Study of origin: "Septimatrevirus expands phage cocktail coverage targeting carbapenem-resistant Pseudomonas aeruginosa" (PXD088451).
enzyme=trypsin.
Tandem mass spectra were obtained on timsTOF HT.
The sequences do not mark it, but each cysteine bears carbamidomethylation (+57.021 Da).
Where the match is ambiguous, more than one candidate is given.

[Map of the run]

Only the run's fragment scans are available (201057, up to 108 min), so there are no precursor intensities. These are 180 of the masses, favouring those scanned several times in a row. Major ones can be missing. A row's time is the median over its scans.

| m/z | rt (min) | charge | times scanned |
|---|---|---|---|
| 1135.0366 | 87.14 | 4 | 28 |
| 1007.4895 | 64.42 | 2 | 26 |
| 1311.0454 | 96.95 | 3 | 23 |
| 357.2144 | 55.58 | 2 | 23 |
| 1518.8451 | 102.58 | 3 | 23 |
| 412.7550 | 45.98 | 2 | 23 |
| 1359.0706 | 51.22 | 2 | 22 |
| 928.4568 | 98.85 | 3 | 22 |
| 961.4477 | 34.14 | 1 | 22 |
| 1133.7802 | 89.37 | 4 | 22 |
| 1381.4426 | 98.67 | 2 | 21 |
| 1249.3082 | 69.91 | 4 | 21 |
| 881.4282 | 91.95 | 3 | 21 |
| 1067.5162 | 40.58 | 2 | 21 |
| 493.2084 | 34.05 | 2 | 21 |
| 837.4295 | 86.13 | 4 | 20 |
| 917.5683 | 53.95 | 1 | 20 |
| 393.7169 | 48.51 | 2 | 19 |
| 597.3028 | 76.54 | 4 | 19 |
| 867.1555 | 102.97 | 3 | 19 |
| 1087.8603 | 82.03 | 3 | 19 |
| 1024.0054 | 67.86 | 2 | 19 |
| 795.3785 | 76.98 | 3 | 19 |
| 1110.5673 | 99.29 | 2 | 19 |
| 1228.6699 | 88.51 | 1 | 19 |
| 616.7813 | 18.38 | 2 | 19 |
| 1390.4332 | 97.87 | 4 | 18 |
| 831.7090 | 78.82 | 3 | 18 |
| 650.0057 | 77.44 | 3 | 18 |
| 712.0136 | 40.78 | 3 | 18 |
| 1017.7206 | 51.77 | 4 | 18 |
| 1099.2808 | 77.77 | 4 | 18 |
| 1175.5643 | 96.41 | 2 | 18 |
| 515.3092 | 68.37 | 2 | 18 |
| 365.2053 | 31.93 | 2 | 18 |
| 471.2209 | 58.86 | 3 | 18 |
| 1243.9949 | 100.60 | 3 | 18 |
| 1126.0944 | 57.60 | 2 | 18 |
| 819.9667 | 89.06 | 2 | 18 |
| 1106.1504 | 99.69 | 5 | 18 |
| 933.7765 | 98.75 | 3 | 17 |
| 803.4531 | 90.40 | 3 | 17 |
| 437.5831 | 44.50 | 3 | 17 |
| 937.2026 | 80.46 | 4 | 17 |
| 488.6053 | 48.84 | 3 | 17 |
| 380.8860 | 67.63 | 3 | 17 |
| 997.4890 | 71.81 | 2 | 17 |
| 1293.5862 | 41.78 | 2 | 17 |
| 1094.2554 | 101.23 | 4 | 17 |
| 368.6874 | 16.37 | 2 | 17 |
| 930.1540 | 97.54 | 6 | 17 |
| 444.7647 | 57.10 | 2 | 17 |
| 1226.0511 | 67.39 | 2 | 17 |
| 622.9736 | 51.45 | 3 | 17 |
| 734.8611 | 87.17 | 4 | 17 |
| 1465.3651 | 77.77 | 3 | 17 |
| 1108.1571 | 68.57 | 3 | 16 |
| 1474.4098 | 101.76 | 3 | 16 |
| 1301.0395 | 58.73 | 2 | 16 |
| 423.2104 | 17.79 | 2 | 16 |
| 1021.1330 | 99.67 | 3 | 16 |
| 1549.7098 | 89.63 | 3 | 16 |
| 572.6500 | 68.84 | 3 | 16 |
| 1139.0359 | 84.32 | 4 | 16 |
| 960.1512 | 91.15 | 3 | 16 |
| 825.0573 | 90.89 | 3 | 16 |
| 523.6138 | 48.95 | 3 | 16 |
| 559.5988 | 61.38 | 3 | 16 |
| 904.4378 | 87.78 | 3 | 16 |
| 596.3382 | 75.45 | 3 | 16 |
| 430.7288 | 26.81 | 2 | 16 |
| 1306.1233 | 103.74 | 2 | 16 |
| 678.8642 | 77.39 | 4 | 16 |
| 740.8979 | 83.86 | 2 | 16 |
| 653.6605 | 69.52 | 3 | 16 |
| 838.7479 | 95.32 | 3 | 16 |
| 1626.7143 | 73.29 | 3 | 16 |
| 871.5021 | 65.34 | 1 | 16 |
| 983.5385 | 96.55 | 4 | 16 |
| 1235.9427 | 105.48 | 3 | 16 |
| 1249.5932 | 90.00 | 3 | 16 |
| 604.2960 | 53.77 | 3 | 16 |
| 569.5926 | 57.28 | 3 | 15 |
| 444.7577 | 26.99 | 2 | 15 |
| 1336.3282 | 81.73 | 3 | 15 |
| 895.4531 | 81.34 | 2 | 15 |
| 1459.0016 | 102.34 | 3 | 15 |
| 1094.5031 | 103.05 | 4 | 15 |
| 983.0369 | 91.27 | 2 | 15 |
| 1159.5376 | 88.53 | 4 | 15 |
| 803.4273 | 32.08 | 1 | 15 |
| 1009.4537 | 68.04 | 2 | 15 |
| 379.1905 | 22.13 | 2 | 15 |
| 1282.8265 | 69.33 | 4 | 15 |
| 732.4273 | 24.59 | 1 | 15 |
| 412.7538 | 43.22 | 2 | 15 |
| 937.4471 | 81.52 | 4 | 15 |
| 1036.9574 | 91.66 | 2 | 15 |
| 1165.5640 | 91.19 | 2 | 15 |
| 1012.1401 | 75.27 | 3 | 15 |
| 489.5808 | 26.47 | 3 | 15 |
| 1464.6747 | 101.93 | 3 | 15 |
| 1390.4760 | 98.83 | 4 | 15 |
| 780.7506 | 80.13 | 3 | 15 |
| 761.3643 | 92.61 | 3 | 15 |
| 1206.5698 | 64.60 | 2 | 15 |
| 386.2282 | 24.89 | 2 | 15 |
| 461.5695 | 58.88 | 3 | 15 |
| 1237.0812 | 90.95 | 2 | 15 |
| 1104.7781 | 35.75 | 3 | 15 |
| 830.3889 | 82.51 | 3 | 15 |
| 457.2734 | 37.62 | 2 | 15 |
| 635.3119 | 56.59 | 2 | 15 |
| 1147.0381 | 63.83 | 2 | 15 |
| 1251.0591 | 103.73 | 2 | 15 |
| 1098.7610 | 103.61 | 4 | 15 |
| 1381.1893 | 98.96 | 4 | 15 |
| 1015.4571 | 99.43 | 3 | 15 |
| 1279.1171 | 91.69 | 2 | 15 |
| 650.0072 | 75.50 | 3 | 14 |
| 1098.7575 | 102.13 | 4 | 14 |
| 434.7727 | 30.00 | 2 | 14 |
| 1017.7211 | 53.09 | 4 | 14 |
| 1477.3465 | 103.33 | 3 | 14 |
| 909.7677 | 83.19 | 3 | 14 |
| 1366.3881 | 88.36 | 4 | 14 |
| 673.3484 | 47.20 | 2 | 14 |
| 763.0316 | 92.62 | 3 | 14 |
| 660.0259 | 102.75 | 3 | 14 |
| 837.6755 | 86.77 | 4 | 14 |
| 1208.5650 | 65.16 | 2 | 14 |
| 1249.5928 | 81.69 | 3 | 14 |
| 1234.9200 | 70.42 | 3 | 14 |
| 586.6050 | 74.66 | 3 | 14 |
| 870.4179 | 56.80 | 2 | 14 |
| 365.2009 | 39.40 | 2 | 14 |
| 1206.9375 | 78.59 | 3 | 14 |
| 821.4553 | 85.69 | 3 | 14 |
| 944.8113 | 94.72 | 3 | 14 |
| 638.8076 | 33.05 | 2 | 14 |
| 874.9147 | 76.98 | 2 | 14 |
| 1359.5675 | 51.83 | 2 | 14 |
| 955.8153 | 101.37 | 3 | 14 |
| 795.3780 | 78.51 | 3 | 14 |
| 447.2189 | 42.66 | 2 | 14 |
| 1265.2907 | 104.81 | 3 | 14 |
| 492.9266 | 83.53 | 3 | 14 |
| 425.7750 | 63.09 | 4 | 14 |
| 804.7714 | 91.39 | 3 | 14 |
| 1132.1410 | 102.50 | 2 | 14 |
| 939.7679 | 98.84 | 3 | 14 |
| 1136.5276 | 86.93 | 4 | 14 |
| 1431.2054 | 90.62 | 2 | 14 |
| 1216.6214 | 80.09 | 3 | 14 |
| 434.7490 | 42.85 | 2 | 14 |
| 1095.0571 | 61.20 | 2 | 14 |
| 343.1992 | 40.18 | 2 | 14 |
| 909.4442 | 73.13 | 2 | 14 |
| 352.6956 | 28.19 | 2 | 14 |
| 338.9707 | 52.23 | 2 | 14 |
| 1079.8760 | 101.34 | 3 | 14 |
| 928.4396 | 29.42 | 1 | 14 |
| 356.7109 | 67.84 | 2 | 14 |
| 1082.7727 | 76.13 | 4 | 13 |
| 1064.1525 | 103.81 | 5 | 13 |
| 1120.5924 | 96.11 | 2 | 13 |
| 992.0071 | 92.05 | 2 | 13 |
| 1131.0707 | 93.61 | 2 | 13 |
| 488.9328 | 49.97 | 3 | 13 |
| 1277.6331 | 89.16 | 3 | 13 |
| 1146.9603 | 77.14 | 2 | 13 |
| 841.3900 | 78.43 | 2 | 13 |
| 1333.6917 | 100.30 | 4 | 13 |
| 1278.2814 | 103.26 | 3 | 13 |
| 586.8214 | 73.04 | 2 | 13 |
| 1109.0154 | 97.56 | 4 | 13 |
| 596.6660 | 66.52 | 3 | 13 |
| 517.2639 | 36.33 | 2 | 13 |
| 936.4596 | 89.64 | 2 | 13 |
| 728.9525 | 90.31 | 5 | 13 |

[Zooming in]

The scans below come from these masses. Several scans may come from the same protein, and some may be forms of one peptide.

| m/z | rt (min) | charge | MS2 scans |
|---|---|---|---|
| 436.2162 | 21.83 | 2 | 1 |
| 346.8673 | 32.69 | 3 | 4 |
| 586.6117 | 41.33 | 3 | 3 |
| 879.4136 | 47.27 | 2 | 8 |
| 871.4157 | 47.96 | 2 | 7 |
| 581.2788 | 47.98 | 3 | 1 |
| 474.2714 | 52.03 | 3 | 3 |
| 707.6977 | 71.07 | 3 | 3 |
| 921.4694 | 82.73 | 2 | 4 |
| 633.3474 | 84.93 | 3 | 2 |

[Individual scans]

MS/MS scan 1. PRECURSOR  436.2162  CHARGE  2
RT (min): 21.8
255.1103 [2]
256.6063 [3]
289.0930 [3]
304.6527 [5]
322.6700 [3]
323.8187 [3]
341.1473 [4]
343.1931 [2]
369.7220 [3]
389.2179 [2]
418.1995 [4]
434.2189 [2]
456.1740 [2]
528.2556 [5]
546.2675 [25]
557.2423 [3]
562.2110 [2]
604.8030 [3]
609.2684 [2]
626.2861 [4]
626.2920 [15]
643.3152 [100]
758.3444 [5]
Peaks accounted for:
- y3, 418.20
- y4, 546.27
- y5, 643.32
- y6, 758.34
- y4-H2O, 528.26
- y5-NH3, 626.29
- int DPQ, 341.15
- int DPQD, 456.17
Call: LDPQDQR [95%]

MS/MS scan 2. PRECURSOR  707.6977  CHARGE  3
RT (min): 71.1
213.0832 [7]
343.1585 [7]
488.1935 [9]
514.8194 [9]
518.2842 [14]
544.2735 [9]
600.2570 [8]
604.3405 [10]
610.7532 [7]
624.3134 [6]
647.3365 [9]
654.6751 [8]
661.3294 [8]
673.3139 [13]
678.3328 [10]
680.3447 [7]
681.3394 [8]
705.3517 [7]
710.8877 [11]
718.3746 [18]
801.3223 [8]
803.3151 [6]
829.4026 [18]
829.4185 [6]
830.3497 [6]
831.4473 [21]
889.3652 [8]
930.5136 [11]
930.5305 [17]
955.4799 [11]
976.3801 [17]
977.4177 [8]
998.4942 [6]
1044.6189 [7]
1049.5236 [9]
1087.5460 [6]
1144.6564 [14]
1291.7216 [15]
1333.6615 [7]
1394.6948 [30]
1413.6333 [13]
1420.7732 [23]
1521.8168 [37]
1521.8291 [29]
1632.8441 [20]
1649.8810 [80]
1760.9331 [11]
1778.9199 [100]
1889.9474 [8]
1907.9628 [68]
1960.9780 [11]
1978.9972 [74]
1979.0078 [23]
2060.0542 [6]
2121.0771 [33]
Peaks accounted for:
- y5, 518.28
- y6, 647.34
- y7, 718.37
- y8, 831.45
- y9, 930.53
- y11, 1144.66
- y12, 1291.72
- y13, 1420.77
- y13++, 710.89
- y14, 1521.82
- y15, 1649.88
- y16, 1778.92
- y17, 1907.96
- y18, 1979.00
- b4, 343.16
- b6, 600.26
- b8, 830.35
- b9, 977.42
- y15-NH3, 1632.84
- y16-H2O, 1760.93
- y17-H2O, 1889.95
- y18-H2O, 1960.98
- parent, 2121.08
Call: AAAEEQTEFTIVLAEAGDKK [99%]

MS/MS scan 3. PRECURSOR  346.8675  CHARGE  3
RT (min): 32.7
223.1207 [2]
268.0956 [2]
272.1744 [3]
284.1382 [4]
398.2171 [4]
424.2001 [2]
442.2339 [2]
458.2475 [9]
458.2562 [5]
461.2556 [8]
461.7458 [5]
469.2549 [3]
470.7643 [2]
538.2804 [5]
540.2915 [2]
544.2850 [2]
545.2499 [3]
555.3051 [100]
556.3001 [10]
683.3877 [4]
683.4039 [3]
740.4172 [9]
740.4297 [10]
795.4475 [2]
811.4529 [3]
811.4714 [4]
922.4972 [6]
Peaks accounted for:
- y2, 272.17
- y3, 458.25
- y4, 555.31
- y5, 683.40
- y6, 740.42
- y7, 811.45
- y4-NH3, 538.28
- y8-NH3, 922.50
- y8-NH3++, 461.75
- int PW, 284.14
- int GKPW, 469.25
Call: VQAGKPWPR [99%]

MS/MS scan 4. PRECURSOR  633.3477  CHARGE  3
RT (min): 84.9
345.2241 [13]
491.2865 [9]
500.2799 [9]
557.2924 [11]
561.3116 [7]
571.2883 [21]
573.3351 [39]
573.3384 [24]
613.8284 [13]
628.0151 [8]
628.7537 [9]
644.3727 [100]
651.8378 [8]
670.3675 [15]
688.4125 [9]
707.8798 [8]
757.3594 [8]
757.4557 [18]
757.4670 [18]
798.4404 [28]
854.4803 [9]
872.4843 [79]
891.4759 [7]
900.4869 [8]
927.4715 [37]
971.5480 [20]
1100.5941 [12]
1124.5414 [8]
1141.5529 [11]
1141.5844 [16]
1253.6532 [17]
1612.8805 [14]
Peaks accounted for:
- y3, 345.22
- y5, 573.34
- y6, 644.37
- y7, 757.46
- y8, 872.48
- y9, 971.55
- y10, 1100.59
- b5, 557.29
- b7, 798.44
- b8, 927.47
- b10, 1141.58
- b10++, 571.29
- y8-H2O, 854.48
- y16-NH3++, 891.48
- b10-NH3, 1124.54
Call: VKVDDLQEVDIADLLGR [99%]

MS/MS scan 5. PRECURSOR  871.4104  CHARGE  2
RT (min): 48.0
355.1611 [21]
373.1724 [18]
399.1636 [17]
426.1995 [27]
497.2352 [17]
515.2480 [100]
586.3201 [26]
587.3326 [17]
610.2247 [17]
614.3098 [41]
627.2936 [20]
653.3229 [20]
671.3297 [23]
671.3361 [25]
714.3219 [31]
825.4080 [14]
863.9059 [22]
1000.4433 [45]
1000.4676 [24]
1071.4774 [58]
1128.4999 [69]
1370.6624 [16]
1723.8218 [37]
Peaks accounted for:
- y5, 627.29
- y6, 714.32
- y9, 1000.44
- y10, 1071.48
- y11, 1128.50
- b4, 373.17
- b6, 515.25
- b7, 614.31
- b8, 671.34
- b4-H2O, 355.16
- b5-H2O, 426.20
- b6-H2O, 497.24
- b8-H2O, 653.32
- b10-H2O, 825.41
- a7, 586.32
Call: ADVSAAVGATGQSGMTYR [90%]

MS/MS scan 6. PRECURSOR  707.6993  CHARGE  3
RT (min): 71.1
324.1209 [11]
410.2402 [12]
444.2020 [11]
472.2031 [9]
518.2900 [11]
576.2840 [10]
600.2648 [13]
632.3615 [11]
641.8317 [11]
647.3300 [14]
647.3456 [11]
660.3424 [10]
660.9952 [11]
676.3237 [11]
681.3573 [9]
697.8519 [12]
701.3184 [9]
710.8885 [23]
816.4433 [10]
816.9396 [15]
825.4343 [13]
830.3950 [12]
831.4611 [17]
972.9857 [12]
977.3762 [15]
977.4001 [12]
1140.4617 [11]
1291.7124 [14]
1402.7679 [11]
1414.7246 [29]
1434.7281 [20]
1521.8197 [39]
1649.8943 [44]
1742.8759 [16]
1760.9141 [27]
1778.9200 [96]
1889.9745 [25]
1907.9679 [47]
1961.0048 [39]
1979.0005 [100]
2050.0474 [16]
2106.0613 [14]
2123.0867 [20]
Same precursor as scan 2 and at about the same time. Recurring here: scan 2's y8, y12, y13++, y14, y15, y16, y17 and y18.
Peaks accounted for:
- y5, 518.29
- y6, 647.33
- y8, 831.46
- y12, 1291.71
- y13++, 710.89
- y14, 1521.82
- y15, 1649.89
- y15++, 825.43
- y16, 1778.92
- y17, 1907.97
- y18, 1979.00
- y18+++, 660.34
- y19, 2050.05
- b5, 472.20
- b6, 600.26
- b7, 701.32
- y13-H2O, 1402.77
- y15-H2O++, 816.44
- y15-NH3++, 816.94
- y16-H2O, 1760.91
- y17-H2O, 1889.97
- y18-H2O, 1961.00
Call: AAAEEQTEFTIVLAEAGDKK [99%]

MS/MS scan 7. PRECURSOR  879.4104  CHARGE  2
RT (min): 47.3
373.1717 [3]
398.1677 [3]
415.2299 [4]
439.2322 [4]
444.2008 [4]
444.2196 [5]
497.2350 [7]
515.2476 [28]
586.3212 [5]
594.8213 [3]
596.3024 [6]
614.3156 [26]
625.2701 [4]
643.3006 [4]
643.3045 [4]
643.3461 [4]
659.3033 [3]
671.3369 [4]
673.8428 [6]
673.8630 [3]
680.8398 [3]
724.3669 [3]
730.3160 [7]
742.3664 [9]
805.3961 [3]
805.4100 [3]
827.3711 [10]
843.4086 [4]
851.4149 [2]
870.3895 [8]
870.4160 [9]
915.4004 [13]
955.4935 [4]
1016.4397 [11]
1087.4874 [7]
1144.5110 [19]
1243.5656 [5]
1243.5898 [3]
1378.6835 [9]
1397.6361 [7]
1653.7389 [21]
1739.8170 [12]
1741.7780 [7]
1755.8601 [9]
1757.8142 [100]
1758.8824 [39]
Against scan 5, this peptide measures about 16.00 Da heavier. Recurring here: that scan's b4, b6, b7 and b8. Shifted by that mass: scan 5's y6 to 730.32, y9 to 1016.44, y10 to 1087.49, y11 to 1144.51.
Peaks accounted for:
- y3, 439.23
- y6, 730.32
- y8, 915.40
- y9, 1016.44
- y10, 1087.49
- y11, 1144.51
- y12, 1243.57
- b4, 373.17
- b5, 444.20
- b6, 515.25
- b7, 614.32
- b8, 671.34
- b9, 742.37
- b10, 843.41
- y5-H2O, 625.27
- b6-H2O, 497.24
- b7-H2O, 596.30
- b9-H2O, 724.37
- a7, 586.32
- a8, 643.35
- parent-H2O++, 870.42
- parent, 1757.81
Call: ADVSAAVGATGQSGM[+15.9949]TYR [99%]

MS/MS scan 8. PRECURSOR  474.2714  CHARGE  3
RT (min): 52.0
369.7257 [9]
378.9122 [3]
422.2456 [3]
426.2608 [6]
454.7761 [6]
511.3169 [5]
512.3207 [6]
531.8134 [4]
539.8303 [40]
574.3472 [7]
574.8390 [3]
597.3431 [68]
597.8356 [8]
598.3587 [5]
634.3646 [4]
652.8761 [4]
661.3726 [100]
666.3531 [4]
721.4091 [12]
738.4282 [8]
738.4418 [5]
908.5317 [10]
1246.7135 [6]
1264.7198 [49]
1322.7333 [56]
Peaks accounted for:
- y6, 738.44
- y6++, 369.73
- y7++, 426.26
- y8, 908.53
- y8++, 454.78
- y9++, 511.32
- y10++, 539.83
- y11++, 597.34
- y12, 1264.72
- y12+++, 422.25
- y13++, 661.37
- b13, 1246.71
- y6-NH3, 721.41
- b8-NH3, 666.35
Call: VGAN[+0.9840]GLGLPVNRPR [99%]

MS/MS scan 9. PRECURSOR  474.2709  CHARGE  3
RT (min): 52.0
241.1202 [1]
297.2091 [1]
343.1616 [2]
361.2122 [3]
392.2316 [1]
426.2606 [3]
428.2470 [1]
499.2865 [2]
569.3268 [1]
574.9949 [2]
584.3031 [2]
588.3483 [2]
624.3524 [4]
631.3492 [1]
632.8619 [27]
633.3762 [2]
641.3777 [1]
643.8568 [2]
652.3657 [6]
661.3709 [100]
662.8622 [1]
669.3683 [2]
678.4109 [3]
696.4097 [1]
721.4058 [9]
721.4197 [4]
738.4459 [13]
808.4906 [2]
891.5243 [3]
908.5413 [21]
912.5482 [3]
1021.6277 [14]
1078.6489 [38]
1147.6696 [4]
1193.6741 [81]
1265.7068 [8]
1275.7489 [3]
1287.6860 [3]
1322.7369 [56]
Same precursor as scan 8 and at about the same time. Recurring here: that scan's y6, y7++, y8 and y13++.
Peaks accounted for:
- y5, 641.38
- y6, 738.45
- y7++, 426.26
- y8, 908.54
- y9, 1021.63
- y10, 1078.65
- y11, 1193.67
- y12++, 632.86
- y13++, 661.37
- b4, 343.16
- y5-NH3, 624.35
- y6-NH3, 721.41
- y6-NH3++, 361.21
- y8-NH3, 891.52
Call: VGAN[+0.9840]GLGLPVNRPR [98%]

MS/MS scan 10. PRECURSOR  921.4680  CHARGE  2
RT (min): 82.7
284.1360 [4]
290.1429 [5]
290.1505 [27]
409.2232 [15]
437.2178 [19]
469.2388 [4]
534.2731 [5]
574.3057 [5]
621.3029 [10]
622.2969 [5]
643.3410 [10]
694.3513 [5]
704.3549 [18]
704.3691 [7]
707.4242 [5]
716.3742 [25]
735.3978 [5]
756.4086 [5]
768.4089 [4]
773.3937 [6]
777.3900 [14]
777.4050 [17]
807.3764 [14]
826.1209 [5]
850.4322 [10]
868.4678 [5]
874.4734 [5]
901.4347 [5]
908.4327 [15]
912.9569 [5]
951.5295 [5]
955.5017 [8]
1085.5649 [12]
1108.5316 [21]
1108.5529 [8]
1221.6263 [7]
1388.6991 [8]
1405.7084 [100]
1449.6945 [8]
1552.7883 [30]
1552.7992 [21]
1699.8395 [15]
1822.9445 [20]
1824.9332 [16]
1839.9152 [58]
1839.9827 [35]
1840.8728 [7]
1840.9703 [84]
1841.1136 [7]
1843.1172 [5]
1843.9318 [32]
Peaks accounted for:
- y6, 622.30
- y8, 807.38
- y9, 908.43
- y11, 1108.53
- y12, 1221.63
- y14, 1405.71
- y15, 1552.79
- y16, 1699.84
- y16++, 850.43
- b3, 290.15
- b4, 437.22
- b5, 534.27
- b6, 621.30
- y14-NH3, 1388.70
- y14-H2O++, 694.35
- b7-H2O, 716.37
- a4, 409.22
- parent-NH3++, 912.96
Call: AAFFPSISLTANAGTMSR [99%]

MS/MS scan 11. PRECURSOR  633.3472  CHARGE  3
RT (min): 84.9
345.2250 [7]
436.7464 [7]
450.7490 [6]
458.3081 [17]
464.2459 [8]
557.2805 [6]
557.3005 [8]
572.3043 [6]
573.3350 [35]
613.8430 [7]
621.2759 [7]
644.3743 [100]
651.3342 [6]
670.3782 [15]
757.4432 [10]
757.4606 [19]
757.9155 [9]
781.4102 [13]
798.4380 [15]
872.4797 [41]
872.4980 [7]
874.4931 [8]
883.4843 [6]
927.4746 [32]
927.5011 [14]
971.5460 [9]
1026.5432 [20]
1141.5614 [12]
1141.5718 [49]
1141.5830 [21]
Same precursor as scan 4 and at about the same time. The peaks in common include that scan's b8, b10, y3, y5, y6, y7, y8 and y9.
Peaks accounted for:
- y3, 345.23
- y4, 458.31
- y5, 573.34
- y6, 644.37
- y7, 757.46
- y8, 872.48
- y8++, 436.75
- y9, 971.55
- b5, 557.30
- b6, 670.38
- b7, 798.44
- b8, 927.47
- b8++, 464.25
- b9, 1026.54
- b10, 1141.57
- b7-NH3, 781.41
Call: VKVDDLQEVDIADLLGR [99%]

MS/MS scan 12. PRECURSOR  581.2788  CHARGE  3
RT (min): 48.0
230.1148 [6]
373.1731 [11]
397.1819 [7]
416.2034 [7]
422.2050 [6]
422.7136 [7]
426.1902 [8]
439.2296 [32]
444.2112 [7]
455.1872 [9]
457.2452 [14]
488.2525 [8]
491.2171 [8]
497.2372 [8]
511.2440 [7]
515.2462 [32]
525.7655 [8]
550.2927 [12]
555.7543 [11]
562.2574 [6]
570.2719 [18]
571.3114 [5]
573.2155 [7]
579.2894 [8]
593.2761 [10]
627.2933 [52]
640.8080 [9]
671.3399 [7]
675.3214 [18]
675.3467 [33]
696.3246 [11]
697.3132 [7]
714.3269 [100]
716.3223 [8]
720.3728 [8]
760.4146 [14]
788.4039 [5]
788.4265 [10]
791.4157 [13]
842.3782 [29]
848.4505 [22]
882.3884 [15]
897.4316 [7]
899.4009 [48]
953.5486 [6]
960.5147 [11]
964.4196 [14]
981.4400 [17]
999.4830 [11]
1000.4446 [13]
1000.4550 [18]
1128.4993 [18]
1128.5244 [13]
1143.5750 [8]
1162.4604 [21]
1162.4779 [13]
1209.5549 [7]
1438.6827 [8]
Same neutral mass as scan 5, in a different charge state and at about the same time. Recurring here: scan 5's b4, b6, b8, y5, y6, y9 and y11.
Peaks accounted for:
- y3, 439.23
- y4, 570.27
- y5, 627.29
- y6, 714.33
- y7, 842.38
- y8, 899.40
- y9, 1000.46
- y11, 1128.50
- b4, 373.17
- b5, 444.21
- b6, 515.25
- b8, 671.34
- y3-NH3, 422.21
- y6-H2O, 696.32
- y8-NH3, 882.39
- y11-H2O++, 555.75
- y12-H2O, 1209.55
- y13-H2O++, 640.81
- y15-H2O, 1438.68
- b6-H2O, 497.24
- int SAA, 230.11
Call: ADVSAAVGATGQSGMTYR [99%]

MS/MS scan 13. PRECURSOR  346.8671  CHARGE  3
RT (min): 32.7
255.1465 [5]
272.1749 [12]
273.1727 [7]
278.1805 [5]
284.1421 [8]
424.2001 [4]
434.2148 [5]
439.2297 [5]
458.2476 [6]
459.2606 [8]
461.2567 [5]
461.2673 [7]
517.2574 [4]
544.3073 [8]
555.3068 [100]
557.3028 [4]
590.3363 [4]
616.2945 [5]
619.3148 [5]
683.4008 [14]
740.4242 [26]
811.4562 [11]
The same precursor as scan 3 and at about the same time. Shared peaks include scan 3's y2, y3, y4, y5, y6 and y7.
Peaks accounted for:
- y2, 272.17
- y3, 458.25
- y4, 555.31
- y5, 683.40
- y6, 740.42
- y7, 811.46
- y2-NH3, 255.15
- int PW, 284.14
Call: VQAGKPWPR [99%]

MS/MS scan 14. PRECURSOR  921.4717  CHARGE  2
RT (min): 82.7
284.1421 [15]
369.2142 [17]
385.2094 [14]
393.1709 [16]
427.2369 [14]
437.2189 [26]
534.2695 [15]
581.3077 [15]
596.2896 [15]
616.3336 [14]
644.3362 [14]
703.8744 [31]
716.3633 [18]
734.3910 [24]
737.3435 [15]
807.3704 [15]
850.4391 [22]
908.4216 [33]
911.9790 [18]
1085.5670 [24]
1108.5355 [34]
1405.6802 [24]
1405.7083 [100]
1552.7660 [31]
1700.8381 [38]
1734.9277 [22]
Same precursor as scan 10 and at about the same time. Recurring here: that scan's b4, b5, y8, y9, y11, y14, y15 and y16++.
Peaks accounted for:
- y8, 807.37
- y9, 908.42
- y11, 1108.54
- y14, 1405.71
- y15, 1552.77
- y16++, 850.44
- b4, 437.22
- b5, 534.27
- b7, 734.39
- b7-H2O, 716.36
- int PSIS, 385.21
Call: AAFFPSISLTANAGTMSR [90%]

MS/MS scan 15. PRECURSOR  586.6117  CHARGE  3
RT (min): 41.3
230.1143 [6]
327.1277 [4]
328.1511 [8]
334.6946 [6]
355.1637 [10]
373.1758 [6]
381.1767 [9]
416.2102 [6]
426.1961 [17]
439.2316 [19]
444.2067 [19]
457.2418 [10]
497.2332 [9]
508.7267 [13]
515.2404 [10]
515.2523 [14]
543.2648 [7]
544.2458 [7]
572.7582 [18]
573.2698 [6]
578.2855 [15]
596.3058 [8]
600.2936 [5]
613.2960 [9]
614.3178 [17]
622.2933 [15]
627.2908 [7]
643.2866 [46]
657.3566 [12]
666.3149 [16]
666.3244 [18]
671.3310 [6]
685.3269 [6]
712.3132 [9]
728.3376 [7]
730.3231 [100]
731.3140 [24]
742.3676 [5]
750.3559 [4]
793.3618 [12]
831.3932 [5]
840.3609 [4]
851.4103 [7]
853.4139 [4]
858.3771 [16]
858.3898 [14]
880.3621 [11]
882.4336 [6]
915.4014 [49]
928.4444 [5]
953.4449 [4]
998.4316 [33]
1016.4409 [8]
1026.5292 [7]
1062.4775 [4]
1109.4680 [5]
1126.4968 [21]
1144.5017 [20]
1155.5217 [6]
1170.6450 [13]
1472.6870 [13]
Same neutral mass as scan 7, at another charge, but 6 min earlier. Recurring here: that scan's b7, b8, b9, y3, y6, y8, y9 and y11.
Peaks accounted for:
- y3, 439.23
- y5, 643.29
- y6, 730.32
- y7, 858.38
- y8, 915.40
- y9, 1016.44
- y9++, 508.73
- y10++, 544.25
- y11, 1144.50
- y11++, 572.76
- y12++, 622.29
- y15, 1472.69
- b4, 373.18
- b5, 444.21
- b6, 515.24
- b7, 614.32
- b8, 671.33
- b9, 742.37
- y6-CH4SO, 666.32
- y6-H2O, 712.31
- y7-H2O, 840.36
- y9-H2O, 998.43
- y11-H2O, 1126.50
- y12-H2O++, 613.30
- y15-NH3++, 728.34
- b4-H2O, 355.16
- b5-H2O, 426.20
- b6-H2O, 497.23
- b7-H2O, 596.31
- b11-H2O, 882.43
- b14-NH3, 1155.52
- int SAA, 230.11
Call: ADVSAAVGATGQSGM[+15.9949]TYR [99%]

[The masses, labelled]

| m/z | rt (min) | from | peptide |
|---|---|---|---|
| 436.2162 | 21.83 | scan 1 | LDPQDQR |
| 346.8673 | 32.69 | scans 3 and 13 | VQAGKPWPR |
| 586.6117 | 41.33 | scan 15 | ADVSAAVGATGQSGM[+15.9949]TYR |
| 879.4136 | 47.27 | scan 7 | ADVSAAVGATGQSGM[+15.9949]TYR |
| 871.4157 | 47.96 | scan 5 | ADVSAAVGATGQSGMTYR |
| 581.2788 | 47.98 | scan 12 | ADVSAAVGATGQSGMTYR |
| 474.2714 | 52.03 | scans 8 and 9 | VGAN[+0.9840]GLGLPVNRPR |
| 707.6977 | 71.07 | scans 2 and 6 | AAAEEQTEFTIVLAEAGDKK |
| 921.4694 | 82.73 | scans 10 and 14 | AAFFPSISLTANAGTMSR |
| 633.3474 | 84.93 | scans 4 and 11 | VKVDDLQEVDIADLLGR |